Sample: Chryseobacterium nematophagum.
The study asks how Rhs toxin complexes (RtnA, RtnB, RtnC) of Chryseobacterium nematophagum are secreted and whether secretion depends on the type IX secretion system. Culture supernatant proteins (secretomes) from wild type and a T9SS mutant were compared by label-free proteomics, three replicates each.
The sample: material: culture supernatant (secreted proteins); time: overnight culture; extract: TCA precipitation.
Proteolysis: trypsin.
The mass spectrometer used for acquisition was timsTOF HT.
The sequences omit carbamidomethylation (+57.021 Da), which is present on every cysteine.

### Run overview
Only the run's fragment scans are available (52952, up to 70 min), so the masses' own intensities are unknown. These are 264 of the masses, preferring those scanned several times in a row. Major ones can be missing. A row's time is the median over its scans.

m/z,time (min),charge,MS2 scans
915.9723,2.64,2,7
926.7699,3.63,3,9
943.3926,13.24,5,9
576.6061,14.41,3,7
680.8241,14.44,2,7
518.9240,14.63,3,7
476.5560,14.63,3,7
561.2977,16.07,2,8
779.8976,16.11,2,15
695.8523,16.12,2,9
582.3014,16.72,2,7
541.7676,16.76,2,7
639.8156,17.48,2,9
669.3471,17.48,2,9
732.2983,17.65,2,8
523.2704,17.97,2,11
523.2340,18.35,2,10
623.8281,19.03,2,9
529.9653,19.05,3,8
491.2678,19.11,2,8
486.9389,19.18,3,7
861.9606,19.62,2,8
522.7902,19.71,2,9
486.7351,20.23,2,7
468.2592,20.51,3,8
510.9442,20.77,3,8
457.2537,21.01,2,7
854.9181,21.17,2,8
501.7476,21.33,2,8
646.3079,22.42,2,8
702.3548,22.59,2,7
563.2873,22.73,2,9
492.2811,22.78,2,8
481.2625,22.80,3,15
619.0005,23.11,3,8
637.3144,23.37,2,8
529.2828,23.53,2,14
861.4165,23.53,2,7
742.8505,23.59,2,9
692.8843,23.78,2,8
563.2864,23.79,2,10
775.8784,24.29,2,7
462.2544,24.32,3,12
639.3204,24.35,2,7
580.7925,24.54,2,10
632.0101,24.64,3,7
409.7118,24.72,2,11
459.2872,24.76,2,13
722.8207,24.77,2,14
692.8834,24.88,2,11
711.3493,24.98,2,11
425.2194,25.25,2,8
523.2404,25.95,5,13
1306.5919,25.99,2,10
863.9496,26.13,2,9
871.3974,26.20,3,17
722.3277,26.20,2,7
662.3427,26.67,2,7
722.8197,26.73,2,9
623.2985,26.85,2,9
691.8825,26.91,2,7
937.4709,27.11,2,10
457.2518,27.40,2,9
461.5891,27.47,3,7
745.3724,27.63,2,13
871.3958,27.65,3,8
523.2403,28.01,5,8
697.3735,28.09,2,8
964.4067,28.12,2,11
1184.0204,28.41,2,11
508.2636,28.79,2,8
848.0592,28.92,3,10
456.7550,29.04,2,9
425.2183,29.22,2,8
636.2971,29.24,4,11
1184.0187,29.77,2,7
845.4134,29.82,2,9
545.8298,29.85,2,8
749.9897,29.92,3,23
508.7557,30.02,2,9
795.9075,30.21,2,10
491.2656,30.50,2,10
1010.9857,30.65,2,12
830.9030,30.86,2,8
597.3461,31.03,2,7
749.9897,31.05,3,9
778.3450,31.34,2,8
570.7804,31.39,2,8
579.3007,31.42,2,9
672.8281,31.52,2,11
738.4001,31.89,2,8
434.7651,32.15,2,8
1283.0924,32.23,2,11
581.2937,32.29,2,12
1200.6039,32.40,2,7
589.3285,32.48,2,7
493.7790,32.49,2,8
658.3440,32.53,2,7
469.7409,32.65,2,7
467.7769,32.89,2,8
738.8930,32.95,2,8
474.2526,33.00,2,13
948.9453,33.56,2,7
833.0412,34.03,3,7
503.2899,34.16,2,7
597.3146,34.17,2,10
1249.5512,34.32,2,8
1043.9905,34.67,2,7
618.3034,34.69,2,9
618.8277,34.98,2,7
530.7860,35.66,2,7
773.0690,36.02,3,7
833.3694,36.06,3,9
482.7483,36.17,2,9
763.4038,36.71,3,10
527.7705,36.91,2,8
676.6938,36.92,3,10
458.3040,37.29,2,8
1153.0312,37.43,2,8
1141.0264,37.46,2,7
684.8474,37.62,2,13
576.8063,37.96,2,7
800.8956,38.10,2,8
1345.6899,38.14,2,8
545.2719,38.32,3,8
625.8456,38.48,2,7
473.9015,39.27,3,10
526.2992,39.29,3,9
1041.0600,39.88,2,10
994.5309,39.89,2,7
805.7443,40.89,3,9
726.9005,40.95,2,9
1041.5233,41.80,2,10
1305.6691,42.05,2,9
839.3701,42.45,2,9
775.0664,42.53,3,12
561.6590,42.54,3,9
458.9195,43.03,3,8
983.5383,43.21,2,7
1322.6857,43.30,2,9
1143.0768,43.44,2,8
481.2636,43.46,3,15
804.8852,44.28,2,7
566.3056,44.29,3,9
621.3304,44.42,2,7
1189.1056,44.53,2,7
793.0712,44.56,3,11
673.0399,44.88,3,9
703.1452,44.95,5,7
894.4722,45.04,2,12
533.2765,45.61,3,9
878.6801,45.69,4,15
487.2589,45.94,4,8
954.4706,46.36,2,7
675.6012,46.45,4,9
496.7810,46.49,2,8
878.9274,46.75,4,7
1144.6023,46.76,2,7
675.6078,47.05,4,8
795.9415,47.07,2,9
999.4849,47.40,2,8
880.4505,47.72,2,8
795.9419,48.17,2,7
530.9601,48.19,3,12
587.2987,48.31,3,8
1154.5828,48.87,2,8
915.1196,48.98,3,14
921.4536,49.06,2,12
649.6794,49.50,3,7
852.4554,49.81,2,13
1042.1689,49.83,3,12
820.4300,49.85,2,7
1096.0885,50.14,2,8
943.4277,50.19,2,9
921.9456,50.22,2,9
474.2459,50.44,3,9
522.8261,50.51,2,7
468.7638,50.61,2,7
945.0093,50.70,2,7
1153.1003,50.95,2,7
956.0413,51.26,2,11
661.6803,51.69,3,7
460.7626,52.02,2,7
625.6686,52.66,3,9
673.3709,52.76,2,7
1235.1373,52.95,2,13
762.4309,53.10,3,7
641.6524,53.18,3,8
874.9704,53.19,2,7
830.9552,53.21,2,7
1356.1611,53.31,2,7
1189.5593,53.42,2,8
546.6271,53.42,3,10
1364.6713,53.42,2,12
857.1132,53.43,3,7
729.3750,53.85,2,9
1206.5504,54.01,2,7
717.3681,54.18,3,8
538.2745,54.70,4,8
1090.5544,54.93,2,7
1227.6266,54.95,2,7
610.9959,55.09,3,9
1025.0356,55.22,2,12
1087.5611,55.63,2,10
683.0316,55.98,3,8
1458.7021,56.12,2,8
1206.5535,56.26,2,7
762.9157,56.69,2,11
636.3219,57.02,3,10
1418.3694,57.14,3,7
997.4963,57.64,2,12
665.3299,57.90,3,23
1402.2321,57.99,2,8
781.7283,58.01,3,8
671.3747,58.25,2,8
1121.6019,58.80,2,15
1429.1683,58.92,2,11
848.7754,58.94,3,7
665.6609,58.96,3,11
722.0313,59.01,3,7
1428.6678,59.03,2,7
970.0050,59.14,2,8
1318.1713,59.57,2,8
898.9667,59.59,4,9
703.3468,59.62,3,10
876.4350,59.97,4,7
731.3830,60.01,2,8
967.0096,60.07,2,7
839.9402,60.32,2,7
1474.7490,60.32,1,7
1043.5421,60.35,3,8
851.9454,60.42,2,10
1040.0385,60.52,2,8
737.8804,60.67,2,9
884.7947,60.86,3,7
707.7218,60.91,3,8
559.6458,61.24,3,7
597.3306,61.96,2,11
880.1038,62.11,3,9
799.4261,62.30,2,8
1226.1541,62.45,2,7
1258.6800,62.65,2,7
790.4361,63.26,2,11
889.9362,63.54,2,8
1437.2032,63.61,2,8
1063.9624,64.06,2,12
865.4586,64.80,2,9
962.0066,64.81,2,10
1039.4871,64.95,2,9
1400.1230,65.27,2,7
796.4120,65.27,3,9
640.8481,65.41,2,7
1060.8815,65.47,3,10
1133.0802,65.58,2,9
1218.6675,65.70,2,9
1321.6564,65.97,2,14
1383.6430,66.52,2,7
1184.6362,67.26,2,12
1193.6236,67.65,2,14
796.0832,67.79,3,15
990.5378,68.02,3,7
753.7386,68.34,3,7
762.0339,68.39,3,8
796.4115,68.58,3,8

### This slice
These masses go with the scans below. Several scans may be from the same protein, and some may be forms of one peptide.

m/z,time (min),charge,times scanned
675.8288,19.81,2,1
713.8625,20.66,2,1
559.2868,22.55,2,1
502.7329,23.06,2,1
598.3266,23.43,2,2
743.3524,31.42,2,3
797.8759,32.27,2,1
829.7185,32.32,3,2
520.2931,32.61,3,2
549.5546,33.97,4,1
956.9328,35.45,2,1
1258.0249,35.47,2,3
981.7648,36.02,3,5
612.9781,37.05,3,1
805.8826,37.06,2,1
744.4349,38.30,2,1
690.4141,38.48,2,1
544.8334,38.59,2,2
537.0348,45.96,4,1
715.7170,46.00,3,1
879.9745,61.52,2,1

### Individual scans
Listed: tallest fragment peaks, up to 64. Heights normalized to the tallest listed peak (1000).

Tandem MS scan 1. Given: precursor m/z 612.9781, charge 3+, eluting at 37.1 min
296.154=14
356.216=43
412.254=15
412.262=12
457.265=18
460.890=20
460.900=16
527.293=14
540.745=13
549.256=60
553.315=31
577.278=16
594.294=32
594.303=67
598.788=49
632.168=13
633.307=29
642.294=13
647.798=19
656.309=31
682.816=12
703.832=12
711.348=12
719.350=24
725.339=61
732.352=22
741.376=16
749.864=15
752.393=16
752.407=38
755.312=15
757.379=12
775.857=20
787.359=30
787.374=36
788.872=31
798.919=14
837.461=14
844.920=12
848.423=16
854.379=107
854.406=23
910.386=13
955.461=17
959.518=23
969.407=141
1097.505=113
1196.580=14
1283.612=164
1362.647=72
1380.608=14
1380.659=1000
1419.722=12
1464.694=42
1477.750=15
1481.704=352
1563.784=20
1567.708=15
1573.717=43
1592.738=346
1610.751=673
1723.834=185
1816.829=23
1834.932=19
ID: LIETPSVKDEMNGTFR (confident)
Peak assignments:
356.216 b_3
412.254 internal PSVK
457.265 b_4
540.745 y_9-NH3^2
549.256 y_9^2
577.278 y_5-NH3
594.303 y_5
598.788 y_10^2
633.307 y_11-H2O^2
725.339 y_6
732.352 y_13-H2O^2
749.864 b_14-NH3^2
854.379 y_7
969.407 y_8
1097.505 y_9
1196.580 y_10
1283.612 y_11
1362.647 y_12-H2O
1380.659 y_12
1464.694 y_13-NH3
1481.704 y_13
1592.738 y_14-H2O
1610.751 y_14
1723.834 y_15

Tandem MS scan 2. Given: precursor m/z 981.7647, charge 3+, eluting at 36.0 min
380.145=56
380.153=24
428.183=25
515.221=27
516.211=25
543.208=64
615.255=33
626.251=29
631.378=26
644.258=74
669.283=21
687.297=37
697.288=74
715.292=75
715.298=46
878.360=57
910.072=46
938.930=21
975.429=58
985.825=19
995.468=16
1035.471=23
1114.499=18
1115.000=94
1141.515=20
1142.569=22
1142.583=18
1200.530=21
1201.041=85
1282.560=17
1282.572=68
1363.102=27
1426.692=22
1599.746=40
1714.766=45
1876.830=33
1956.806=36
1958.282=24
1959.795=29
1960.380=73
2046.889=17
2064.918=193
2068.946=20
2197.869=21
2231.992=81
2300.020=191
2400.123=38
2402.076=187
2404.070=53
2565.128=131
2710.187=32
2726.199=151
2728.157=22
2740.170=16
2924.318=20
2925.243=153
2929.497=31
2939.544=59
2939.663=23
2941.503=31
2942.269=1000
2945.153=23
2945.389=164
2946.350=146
ID: TDYYTAYTSYDGDGIDCHVN[Deamidated]GKIEGK (probable)
Peak assignments:
380.145 b_3
428.183 internal YYT
543.208 b_4
626.251 b_5-H2O
631.378 y_6
644.258 b_5
687.297 a_6
697.288 b_6-H2O
715.292 b_6
878.360 b_7
1115.000 y_20^2
1141.515 y_21-H2O^2
1142.569 y_10
1201.041 y_22^2
1282.572 y_23^2
1599.746 y_15
1714.766 y_16
2197.869 b_19
2300.020 y_21
2710.187 y_24-NH3
2740.170 b_24

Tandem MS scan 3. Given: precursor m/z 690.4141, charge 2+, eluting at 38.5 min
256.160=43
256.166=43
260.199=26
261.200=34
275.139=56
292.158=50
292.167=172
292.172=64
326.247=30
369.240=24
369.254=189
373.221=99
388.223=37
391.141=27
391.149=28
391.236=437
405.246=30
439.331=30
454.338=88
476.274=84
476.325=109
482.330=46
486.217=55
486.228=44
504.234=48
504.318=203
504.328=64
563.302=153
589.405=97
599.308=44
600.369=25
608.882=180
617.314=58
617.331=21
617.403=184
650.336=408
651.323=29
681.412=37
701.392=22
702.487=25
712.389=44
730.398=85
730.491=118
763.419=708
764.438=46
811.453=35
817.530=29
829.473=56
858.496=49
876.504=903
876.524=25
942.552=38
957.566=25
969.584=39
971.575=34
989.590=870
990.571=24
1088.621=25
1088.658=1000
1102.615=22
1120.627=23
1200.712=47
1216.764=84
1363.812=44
ID: YKVIILSSSELK (confident)
Peak assignments:
260.199 y_2
275.139 b_2-NH3
292.167 b_2
326.247 internal VII
373.221 b_3-H2O
391.149 internal SSSE
391.236 b_3
439.331 internal VIIL
454.338 internal KVII
476.274 y_4
476.325 a_4
504.318 b_4
563.302 y_5
589.405 a_5
600.369 b_5-NH3
608.882 y_11^2
617.403 b_5
650.336 y_6
681.412 precursor-H2O^2
730.491 b_6
763.419 y_7
817.530 b_7
858.496 y_8-H2O
876.504 y_8
971.575 y_9-H2O
989.590 y_9
1088.658 y_10
1102.615 b_10-H2O
1120.627 b_10
1216.764 y_11

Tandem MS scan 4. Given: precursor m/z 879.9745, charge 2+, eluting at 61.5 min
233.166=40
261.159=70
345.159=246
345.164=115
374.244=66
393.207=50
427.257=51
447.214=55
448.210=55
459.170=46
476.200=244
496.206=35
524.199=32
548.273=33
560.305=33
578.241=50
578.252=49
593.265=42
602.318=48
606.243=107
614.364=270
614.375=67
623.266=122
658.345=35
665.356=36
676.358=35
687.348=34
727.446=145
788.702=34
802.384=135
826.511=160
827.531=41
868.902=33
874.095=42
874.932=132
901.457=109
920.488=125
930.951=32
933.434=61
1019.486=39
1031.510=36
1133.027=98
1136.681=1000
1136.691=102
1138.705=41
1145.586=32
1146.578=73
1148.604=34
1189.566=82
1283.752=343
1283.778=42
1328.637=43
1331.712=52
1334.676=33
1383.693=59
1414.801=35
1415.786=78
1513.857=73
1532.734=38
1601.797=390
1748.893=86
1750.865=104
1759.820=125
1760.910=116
ID: NMVMFPNVVIPITAGR (probable)
Peak assignments:
345.159 b_3
459.170 b_4-NH3
476.200 b_4
606.243 b_5-NH3
614.364 y_6
623.266 b_5
727.446 y_7
826.511 y_8
933.434 b_8
1136.681 y_11
1145.586 b_10
1283.752 y_12
1414.801 y_13
1513.857 y_14
Likely also present: FLLADNSEFPEDLFVVHTEYPR, charge 3, m/z 880.10; its peaks: b_2 261.159, b_3 374.244, b_5 560.305, y_6 802.384, y_7 901.457, y_13 1601.797

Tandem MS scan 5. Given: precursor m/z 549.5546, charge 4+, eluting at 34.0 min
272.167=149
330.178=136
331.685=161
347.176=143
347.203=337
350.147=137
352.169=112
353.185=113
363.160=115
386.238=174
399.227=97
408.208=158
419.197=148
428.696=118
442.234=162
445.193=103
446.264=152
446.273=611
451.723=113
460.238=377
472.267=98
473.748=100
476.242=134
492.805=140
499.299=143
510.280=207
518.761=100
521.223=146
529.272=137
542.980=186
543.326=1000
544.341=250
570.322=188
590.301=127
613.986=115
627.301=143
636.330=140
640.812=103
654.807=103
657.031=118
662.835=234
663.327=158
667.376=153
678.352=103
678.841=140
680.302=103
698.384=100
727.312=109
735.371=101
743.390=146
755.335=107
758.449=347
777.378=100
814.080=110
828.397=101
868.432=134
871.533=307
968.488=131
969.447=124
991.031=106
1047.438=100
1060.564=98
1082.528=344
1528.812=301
ID: NIKDVPHDYIELSKPVTAR (confident)
Peak assignments:
272.167 y_5^2
330.178 y_3-NH3
347.203 y_3
350.147 internal PHD
446.273 y_4
451.723 b_8-NH3^2
460.238 b_8^2
510.280 y_13^3
521.223 internal DYIE
543.326 y_5
570.322 b_5
613.986 y_16^3
662.835 b_11^2
667.376 b_6
755.335 internal PHDYIE
758.449 y_7
871.533 y_8
1082.528 b_9
1528.812 y_13

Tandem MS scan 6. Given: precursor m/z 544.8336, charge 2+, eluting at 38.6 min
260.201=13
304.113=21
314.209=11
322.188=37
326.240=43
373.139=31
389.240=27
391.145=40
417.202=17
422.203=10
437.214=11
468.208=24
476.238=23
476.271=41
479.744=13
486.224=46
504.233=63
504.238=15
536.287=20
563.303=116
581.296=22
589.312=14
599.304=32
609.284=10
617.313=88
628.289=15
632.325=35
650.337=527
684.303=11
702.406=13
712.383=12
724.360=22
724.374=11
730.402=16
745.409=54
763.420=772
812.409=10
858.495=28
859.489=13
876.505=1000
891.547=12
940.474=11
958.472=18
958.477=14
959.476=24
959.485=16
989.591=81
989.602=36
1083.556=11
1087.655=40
Relative to scan 3, the neutral mass is about 291.16 Da lighter. Shared peaks include that scan's y_4, y_5, y_6, y_7, y_8 and y_9. Shifted by that mass: scan 3's b_5 to 326.240 (b_3 here).
ID: VIILSSSELK (confident)
Peak assignments:
304.113 internal SSE
314.209 internal ILS
326.240 b_3
389.240 y_3
391.145 internal SSSE
476.271 y_4
563.303 y_5
632.325 y_6-H2O
650.337 y_6
745.409 y_7-H2O
763.420 y_7
858.495 y_8-H2O
876.505 y_8
989.591 y_9

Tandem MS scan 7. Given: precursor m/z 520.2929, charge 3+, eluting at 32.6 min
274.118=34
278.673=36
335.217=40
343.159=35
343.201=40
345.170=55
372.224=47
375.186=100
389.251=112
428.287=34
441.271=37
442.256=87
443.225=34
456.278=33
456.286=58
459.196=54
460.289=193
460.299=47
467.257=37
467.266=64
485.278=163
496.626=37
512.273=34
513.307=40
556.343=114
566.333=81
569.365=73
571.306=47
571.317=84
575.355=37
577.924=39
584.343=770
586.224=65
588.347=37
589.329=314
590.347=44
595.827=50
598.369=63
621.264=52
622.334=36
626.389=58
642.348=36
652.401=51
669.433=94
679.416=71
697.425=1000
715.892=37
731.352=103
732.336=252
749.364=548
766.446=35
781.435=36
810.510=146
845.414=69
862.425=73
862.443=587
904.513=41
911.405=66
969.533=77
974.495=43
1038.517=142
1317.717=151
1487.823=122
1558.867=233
ID: AGIKDVILCEANKK (confident)
Peak assignments:
343.201 internal KDV
372.224 y_3-NH3
375.186 y_6^2
389.251 y_3
441.271 internal DVIL
443.225 internal EANK
456.286 internal IKDV
460.289 y_4
467.257 b_5-H2O
485.278 b_5
556.343 a_6
566.333 b_6-H2O
571.317 y_5-H2O
584.343 b_6
589.329 y_5
669.433 a_7
679.416 b_7-H2O
697.425 b_7
731.352 y_6-H2O
732.336 y_6-NH3
749.364 y_6
810.510 b_8
845.414 y_7-NH3
862.443 y_7
1317.717 y_11
1487.823 y_13
1558.867 precursor

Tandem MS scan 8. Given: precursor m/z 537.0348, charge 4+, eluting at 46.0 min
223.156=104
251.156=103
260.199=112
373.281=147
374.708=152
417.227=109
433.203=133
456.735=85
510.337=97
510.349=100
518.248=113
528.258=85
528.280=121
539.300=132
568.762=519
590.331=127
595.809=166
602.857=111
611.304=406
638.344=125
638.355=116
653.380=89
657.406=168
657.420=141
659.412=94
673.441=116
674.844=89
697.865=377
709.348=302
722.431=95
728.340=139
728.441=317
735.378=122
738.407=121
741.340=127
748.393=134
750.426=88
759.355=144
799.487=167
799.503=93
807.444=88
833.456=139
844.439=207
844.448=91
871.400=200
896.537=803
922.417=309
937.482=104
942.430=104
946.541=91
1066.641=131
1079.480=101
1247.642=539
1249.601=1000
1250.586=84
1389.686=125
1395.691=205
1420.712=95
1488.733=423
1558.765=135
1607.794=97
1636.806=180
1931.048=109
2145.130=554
ID: DVYHLNEAHGLPAAFHLLK (confident)
Peak assignments:
260.199 y_2
373.281 y_3
510.337 y_4
528.258 internal YHLN
568.762 b_10^2
657.406 y_5
709.348 b_13^2
728.441 y_6
799.487 y_7
807.444 y_15-NH3^2
871.400 b_7
896.537 y_8
942.430 b_8
1066.641 y_10
1079.480 b_9
1249.601 b_11
1488.733 b_14
1931.048 y_17
2145.130 precursor

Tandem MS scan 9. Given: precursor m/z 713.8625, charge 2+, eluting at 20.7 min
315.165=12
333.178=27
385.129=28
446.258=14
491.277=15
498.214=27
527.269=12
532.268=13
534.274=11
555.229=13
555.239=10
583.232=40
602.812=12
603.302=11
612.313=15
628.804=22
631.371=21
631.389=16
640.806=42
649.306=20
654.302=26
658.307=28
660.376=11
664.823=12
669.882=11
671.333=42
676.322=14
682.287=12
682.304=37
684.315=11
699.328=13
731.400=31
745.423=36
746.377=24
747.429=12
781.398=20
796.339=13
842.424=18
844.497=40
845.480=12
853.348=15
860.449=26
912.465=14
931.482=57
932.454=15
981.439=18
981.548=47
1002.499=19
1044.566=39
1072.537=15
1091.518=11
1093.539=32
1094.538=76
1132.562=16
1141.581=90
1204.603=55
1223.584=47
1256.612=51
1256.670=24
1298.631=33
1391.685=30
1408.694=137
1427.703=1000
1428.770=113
ID: GIDCHVNGKIEGK (confident)
Peak assignments:
315.165 y_3-H2O
333.178 y_3
446.258 y_4
491.277 y_9^2
555.239 a_5
583.232 b_5
628.804 y_11^2
631.371 y_6
640.806 b_12^2
654.302 a_6
682.304 b_6
745.423 y_7
796.339 b_7
844.497 y_8
853.348 b_8
981.439 b_9
981.548 y_9
1094.538 b_10
1141.581 y_10
1223.584 b_11
1256.612 y_11

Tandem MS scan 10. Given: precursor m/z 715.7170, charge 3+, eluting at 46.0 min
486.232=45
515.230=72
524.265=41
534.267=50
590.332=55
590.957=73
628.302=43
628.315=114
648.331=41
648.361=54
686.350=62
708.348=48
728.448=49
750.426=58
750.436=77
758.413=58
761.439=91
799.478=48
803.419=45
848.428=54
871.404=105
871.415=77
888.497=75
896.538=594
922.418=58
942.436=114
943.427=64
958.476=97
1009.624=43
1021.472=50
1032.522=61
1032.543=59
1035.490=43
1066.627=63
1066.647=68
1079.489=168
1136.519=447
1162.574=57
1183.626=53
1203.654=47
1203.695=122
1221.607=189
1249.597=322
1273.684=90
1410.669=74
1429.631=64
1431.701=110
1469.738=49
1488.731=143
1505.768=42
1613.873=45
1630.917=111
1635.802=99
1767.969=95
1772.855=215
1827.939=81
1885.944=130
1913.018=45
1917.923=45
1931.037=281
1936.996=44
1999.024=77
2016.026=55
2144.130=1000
The same neutral mass as scan 8, at another charge and at about the same time. Shared peaks include scan 8's b_9, b_11, b_14, y_6, y_7, y_8, y_10 and y_17.
ID: DVYHLNEAHGLPAAFHLLK (confident)
Peak assignments:
515.230 b_4
524.265 internal PAAFH
628.315 b_5
728.448 y_6
799.478 y_7
871.404 b_7
896.538 y_8
942.436 b_8
1009.624 y_9
1066.647 y_10
1079.489 b_9
1136.519 b_10
1203.695 y_11
1221.607 a_11
1249.597 b_11
1488.731 b_14
1613.873 y_15-NH3
1630.917 y_15
1635.802 b_15
1767.969 y_16
1772.855 b_16
1885.944 b_17
1913.018 y_17-H2O
1931.037 y_17
1999.024 b_18

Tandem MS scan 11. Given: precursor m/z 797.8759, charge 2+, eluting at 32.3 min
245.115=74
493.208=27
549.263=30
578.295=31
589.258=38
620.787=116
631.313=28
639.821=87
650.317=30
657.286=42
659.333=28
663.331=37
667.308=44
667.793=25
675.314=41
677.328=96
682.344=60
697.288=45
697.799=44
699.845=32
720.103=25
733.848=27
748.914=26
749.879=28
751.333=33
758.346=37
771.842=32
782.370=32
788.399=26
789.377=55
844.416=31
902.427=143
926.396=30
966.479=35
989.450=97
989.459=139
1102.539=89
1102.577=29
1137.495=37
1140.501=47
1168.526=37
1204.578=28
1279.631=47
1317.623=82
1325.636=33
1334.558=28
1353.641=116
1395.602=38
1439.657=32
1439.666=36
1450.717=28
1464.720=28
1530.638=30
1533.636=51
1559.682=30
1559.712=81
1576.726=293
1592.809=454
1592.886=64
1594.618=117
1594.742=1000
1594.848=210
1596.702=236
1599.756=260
ID: YNGGTISGYDTYGVK (probable)
Peak assignments:
493.208 b_5
589.258 b_6-NH3
650.317 y_13-H2O^2
659.333 y_13^2
675.314 b_7-H2O
682.344 y_6
902.427 y_8
989.459 y_9
1102.539 y_10
1317.623 y_13
1594.742 precursor

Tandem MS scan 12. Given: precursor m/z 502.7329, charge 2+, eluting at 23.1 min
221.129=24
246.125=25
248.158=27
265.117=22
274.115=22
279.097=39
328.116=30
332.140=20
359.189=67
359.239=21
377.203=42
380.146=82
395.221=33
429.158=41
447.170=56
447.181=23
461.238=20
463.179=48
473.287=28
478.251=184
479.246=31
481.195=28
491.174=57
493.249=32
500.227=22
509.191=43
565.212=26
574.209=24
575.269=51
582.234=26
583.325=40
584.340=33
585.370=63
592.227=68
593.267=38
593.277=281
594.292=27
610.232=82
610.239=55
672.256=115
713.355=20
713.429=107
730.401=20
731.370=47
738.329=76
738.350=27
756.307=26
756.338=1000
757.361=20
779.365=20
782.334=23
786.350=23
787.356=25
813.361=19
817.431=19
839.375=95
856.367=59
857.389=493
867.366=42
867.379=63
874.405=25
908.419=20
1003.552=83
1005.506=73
ID: FTYDTETK (confident)
Peak assignments:
221.129 a_2
248.158 y_2
265.117 internal TY
279.097 internal YD
359.189 y_3-H2O
377.203 y_3
380.146 internal TYD
447.170 internal DTET
478.251 y_4
481.195 internal TYDT
509.191 internal YDTE
575.269 y_5-H2O
593.277 y_5
738.329 y_6-H2O
756.338 y_6
839.375 y_7-H2O
857.389 y_7

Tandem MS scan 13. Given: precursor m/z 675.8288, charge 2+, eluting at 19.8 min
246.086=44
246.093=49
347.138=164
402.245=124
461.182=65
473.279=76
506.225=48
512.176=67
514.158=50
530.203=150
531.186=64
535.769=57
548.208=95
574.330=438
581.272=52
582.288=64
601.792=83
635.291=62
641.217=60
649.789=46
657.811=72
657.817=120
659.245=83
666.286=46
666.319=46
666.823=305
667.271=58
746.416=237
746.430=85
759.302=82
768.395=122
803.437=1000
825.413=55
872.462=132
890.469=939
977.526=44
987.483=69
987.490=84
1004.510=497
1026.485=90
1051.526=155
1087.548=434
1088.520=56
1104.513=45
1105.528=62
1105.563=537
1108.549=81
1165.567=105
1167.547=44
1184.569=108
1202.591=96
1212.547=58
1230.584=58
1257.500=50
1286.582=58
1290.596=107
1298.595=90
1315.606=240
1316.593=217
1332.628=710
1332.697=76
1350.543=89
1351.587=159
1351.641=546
ID: MNTNSGATTAQVR (confident)
Peak assignments:
246.093 b_2
347.138 b_3
402.245 y_3
461.182 b_4
473.279 y_4
530.203 b_5-H2O
531.186 b_5-NH3
548.208 b_5
574.330 y_5
601.792 y_12-NH3^2
659.245 b_7-NH3
666.823 precursor-H2O^2
746.416 y_7
759.302 b_8-H2O
803.437 y_8
872.462 y_9-H2O
890.469 y_9
987.483 y_10-NH3
1004.510 y_10
1087.548 y_11-H2O
1088.520 y_11-NH3
1105.563 y_11
1202.591 y_12-NH3

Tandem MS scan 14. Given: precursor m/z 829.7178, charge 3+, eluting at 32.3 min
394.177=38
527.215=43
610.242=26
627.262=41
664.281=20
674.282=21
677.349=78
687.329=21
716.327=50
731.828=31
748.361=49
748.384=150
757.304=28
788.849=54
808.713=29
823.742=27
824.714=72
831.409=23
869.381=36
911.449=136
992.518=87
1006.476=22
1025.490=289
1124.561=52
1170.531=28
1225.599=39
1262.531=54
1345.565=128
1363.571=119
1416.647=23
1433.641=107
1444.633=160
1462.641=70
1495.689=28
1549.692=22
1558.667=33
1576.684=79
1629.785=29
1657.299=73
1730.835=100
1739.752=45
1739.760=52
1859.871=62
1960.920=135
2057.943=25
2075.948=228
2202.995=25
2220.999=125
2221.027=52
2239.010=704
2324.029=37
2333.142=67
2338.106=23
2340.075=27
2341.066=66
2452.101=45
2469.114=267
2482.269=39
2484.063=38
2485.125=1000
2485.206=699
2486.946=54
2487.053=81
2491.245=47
Relative to scan 12, the neutral mass is about 1482.68 Da heavier. Moved by the same mass: that scan's y_2 to 1730.835 (y_15 here), y_3 to 1859.871 (y_16 here), y_4 to 1960.920 (y_17 here), y_5 to 2075.948 (y_18 here), y_6 to 2239.010 (y_19 here).
ID: FTYDTETKEM[Oxidation]TVNYADNTSLK (confident)
Peak assignments:
394.177 b_3-H2O
527.215 b_4
677.349 y_6
731.828 b_12^2
748.384 y_7
757.304 b_6
788.849 b_13^2
911.449 y_8
1025.490 y_9
1124.561 y_10
1170.531 y_20^2
1225.599 y_11
1262.531 b_10
1345.565 b_11-H2O
1363.571 b_11
1444.633 b_12-H2O
1462.641 b_12
1558.667 b_13-H2O
1576.684 b_13
1629.785 y_14
1730.835 y_15
1739.752 b_14
1859.871 y_16
1960.920 y_17
2057.943 y_18-H2O
2075.948 y_18
2220.999 y_19-H2O
2239.010 y_19
2340.075 y_20
2341.066 y_20 13C

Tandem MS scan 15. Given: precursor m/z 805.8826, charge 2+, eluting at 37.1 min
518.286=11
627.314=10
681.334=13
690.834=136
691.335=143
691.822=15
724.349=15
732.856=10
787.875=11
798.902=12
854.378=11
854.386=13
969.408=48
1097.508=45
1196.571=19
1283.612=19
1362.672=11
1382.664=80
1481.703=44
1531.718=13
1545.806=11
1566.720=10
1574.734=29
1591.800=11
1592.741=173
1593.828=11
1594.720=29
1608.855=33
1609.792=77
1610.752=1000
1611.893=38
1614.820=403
Against scan 1, the neutral mass is about 226.16 Da lighter. The peaks in common include scan 1's y_7, y_8, y_9, y_10, y_11 and y_13.
ID: ETPSVKDEMNGTFR (probable)
Peak assignments:
690.834 y_12^2
691.335 y_12^2 13C
732.856 y_13-NH3^2
854.386 y_7
969.408 y_8
1097.508 y_9
1196.571 y_10
1283.612 y_11
1362.672 y_12-H2O
1481.703 y_13
1610.752 precursor

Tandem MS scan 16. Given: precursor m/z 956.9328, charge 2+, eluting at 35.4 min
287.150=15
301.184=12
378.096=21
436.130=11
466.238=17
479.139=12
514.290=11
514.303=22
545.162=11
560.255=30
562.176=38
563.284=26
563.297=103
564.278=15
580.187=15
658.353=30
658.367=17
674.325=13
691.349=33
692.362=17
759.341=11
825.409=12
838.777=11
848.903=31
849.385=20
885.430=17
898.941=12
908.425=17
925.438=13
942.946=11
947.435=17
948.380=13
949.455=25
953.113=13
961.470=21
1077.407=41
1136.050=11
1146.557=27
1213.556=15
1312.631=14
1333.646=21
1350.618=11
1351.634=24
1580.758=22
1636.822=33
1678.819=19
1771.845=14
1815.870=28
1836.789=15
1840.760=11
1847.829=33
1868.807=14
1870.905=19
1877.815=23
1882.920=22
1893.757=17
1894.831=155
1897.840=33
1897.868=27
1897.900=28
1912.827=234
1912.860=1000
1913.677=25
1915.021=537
ID: QWSCGFDNVQQPYQR (probable)
Peak assignments:
287.150 a_2
466.238 y_3
563.297 y_4
674.325 y_5-NH3
691.349 y_5
1077.407 b_9-NH3
1333.646 y_11-H2O
1351.634 y_11

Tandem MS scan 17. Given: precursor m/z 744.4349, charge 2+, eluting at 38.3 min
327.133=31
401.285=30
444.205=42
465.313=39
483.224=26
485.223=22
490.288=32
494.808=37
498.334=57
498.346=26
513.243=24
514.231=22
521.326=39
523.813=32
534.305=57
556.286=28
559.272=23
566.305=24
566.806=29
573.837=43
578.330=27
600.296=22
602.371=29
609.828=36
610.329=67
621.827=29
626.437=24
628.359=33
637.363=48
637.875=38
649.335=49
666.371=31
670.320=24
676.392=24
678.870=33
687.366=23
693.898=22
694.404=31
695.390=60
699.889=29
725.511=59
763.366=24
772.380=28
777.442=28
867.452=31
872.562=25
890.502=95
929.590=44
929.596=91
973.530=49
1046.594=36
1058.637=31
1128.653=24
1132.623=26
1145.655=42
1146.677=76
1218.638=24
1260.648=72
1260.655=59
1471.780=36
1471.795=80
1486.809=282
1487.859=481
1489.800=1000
ID: TLQSEGFVKPILR (probable)
Peak assignments:
401.285 y_3
498.334 y_4
559.272 b_5
626.437 y_5
628.359 y_11-H2O^2
637.363 y_11^2
693.898 y_12^2
694.404 y_12^2 13C
725.511 y_6
763.366 b_7
872.562 y_7
929.590 y_8
1058.637 y_9
1128.653 y_10-NH3
1145.655 y_10
1487.859 precursor

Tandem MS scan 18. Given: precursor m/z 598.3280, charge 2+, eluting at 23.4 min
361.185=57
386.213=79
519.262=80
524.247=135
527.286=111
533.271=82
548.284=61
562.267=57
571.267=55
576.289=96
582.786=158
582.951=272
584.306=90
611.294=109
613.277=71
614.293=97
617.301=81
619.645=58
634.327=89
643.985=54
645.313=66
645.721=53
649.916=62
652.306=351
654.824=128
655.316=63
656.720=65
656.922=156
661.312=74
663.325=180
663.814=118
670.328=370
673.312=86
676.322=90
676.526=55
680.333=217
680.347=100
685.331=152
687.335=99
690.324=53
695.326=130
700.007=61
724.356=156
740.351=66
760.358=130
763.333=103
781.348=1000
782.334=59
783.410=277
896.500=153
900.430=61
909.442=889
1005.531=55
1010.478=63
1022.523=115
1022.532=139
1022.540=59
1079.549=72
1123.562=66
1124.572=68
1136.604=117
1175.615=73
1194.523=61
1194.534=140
ID: ADLLLHDKDR (probable)
Peak assignments:
533.271 y_4
652.306 y_5-H2O
670.328 y_5
783.410 y_6
896.500 y_7

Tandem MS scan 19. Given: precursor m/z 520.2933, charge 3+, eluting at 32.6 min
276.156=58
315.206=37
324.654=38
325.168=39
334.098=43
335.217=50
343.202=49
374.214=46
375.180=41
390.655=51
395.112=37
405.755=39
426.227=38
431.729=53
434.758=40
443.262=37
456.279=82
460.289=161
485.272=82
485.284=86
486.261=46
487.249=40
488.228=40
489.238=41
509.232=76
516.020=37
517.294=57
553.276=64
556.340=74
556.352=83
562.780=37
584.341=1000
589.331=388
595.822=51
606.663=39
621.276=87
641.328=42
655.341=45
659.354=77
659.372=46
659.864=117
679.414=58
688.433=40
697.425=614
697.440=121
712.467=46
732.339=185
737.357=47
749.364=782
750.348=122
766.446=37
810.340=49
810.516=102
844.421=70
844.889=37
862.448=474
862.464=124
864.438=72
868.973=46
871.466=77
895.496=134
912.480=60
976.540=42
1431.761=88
The same precursor as scan 7 and at about the same time. Shared peaks include that scan's b_5, b_6, b_7, b_8, y_4, y_5, y_6 and y_7.
ID: AGIKDVILCEANKK (confident)
Peak assignments:
405.755 b_8^2
431.729 y_7^2
443.262 y_4-NH3
456.279 internal IKDV
460.289 y_4
485.272 b_5
584.341 b_6
589.331 y_5
679.414 b_7-H2O
697.425 b_7
732.339 y_6-NH3
749.364 y_6
810.516 b_8
862.448 y_7

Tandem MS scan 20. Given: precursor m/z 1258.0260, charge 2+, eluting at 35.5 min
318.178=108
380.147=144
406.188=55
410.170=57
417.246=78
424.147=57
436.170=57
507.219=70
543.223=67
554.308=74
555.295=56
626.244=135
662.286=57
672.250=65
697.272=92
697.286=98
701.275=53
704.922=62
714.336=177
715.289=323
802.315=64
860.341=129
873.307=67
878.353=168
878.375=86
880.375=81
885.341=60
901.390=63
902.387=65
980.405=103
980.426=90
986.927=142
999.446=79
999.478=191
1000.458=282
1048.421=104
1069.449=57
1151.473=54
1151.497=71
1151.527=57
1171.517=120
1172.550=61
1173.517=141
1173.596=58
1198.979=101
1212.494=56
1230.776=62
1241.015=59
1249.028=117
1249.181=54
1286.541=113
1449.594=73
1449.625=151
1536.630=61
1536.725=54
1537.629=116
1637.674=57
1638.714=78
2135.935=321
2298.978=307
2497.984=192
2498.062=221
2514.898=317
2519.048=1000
Against scan 2, this peptide measures about 428.23 Da lighter. The peaks in common include that scan's b_3, b_6 and b_7. Moved by the same mass, divided by the ion's charge: scan 2's y_10 to 714.336 (y_6 here), y_15 to 1171.517 (y_11 here), y_16 to 1286.541 (y_12 here), y_22^2 to 986.927 (y_18^2 here).
ID: TDYYTAYTSYDGDGIDCHVNGK (confident)
Peak assignments:
318.178 y_3
380.147 b_3
417.246 y_4
554.308 y_5
626.244 b_5-H2O
697.286 b_6-H2O
714.336 y_6
715.289 b_6
860.341 b_7-H2O
878.353 b_7
986.927 y_18^2
999.478 y_9
1048.421 b_9-H2O
1171.517 y_11
1198.979 y_21-NH3^2
1249.028 precursor-H2O^2
1286.541 y_12
1449.594 y_13
1536.630 y_14
1637.674 y_15
2135.935 y_19
2298.978 y_20

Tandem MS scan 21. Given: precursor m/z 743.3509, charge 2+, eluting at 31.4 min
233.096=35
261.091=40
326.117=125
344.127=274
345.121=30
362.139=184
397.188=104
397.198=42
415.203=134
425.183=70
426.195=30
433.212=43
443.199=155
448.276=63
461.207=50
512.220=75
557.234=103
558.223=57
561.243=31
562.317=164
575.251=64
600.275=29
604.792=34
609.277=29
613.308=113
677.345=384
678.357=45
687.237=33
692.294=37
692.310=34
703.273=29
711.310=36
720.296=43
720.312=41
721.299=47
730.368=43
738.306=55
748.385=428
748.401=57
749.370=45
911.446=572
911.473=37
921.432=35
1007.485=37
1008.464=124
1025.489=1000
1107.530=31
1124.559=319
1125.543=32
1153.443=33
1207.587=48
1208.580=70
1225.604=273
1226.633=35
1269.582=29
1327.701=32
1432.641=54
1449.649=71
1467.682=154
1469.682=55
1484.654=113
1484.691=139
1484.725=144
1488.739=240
Against scan 14, the neutral mass is about 1001.44 Da lighter. The peaks in common include scan 14's y_6, y_7, y_8, y_9, y_10 and y_11. Moved by the same mass: that scan's b_10 to 261.091 (b_2 here), b_12 to 461.207 (b_4 here), b_13 to 575.251 (b_5 here), b_14 to 738.306 (b_6 here).
ID: EMTVNYADNTSLK (confident)
Peak assignments:
233.096 a_2
261.091 b_2
344.127 b_3-H2O
362.139 b_3
433.212 a_4
443.199 b_4-H2O
448.276 y_4
461.207 b_4
557.234 b_5-H2O
558.223 b_5-NH3
562.317 y_5
575.251 b_5
604.792 y_11-NH3^2
613.308 y_11^2
677.345 y_6
720.296 b_6-H2O
730.368 y_7-H2O
738.306 b_6
748.385 y_7
911.446 y_8
1007.485 y_9-H2O
1008.464 y_9-NH3
1025.489 y_9
1107.530 y_10-NH3
1124.559 y_10
1207.587 y_11-H2O
1208.580 y_11-NH3
1225.604 y_11

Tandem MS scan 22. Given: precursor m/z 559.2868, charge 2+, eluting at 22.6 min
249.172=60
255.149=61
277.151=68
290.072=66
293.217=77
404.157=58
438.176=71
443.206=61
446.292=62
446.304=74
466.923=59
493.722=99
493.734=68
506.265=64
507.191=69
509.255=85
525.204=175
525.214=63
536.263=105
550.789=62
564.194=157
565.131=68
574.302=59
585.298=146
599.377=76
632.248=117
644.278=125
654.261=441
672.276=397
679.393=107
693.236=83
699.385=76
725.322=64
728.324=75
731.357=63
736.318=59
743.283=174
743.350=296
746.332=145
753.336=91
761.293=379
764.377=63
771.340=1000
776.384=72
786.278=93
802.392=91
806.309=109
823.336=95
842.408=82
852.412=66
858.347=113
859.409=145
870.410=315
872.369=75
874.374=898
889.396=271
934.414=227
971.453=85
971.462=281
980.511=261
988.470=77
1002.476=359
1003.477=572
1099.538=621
ID: HGENSFVVTK (confident)
Peak assignments:
438.176 b_4
446.292 y_4
507.191 b_5-H2O
525.204 b_5
644.278 a_6
654.261 b_6-H2O
672.276 b_6
743.350 a_7
753.336 b_7-H2O
771.340 b_7
852.412 b_8-H2O
870.410 b_8
971.462 b_9
980.511 y_9

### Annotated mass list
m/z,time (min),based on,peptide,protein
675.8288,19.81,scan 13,MNTNSGATTAQVR,T9SS C-terminal target domain-containing protein (A0A3M7L8A7)
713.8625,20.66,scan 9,GIDCHVNGKIEGK,Lipocalin-like domain-containing protein (A0A3M7LE70)
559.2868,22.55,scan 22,HGENSFVVTK,glgP
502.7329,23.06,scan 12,FTYDTETK,Lipocalin-like domain-containing protein (A0A3M7LE70)
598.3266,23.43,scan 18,ADLLLHDKDR,glgP
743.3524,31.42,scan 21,EMTVNYADNTSLK,Lipocalin-like domain-containing protein (A0A3M7LE70)
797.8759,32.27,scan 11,YNGGTISGYDTYGVK,T9SS C-terminal target domain-containing protein (A0A3M7L8A7)
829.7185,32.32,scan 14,FTYDTETKEM[Oxidation]TVNYADNTSLK,Lipocalin-like domain-containing protein (A0A3M7LE70)
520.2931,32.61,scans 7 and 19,AGIKDVILCEANKK,lon
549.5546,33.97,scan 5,NIKDVPHDYIELSKPVTAR,Xylosidase (A0A3M7TCC2)
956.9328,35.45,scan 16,QWSCGFDNVQQPYQR,T9SS C-terminal target domain-containing protein (A0A3M7L8A7)
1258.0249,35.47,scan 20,TDYYTAYTSYDGDGIDCHVNGK,Lipocalin-like domain-containing protein (A0A3M7LE70)
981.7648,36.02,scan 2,TDYYTAYTSYDGDGIDCHVN[Deamidated]GKIEGK,Lipocalin-like domain-containing protein (A0A3M7LE70)
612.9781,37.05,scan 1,LIETPSVKDEMNGTFR,T9SS C-terminal target domain-containing protein (A0A3M7L8A7)
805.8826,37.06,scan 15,ETPSVKDEMNGTFR,T9SS C-terminal target domain-containing protein (A0A3M7L8A7)
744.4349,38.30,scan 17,TLQSEGFVKPILR,Xylosidase (A0A3M7TCC2)
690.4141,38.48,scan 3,YKVIILSSSELK,Lipocalin-like domain-containing protein (A0A3M7LE70)
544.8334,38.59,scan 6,VIILSSSELK,Lipocalin-like domain-containing protein (A0A3M7LE70)
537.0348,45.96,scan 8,DVYHLNEAHGLPAAFHLLK,glgP
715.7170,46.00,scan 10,DVYHLNEAHGLPAAFHLLK,glgP
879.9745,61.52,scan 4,NMVMFPNVVIPITAGR,lon

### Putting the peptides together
- Scans 1, 11, 13, 15 and 16: 5 peptides of T9SS C-terminal target domain-containing protein (D1632_18005, A0A3M7L8A7). These scans cover residues 22-36, 153-180 and 581-596 of its 624 residues.
- Scans 2, 3, 6, 9, 12, 14, 20 and 21: 8 peptides of Lipocalin-like domain-containing protein (D1632_09260, A0A3M7LE70). These scans cover residues 70-128 of its 153 residues.
- Scans 4, 7 and 19: 2 peptides of Lon protease (lon, A0A3M7LEK1). These scans cover residues 48-63 and 757-770 of its 801 residues.
- Scans 5 and 17: 2 peptides of Xylosidase (D1631_01205, A0A3M7TCC2). These scans cover residues 179-191 and 446-464 of its 585 residues.
- Scans 8, 10, 18 and 22: 3 peptides of Alpha-glucan family phosphorylase (glgP, A0A3M7TI76). These scans cover residues 177-195, 361-370 and 474-483 of its 554 residues.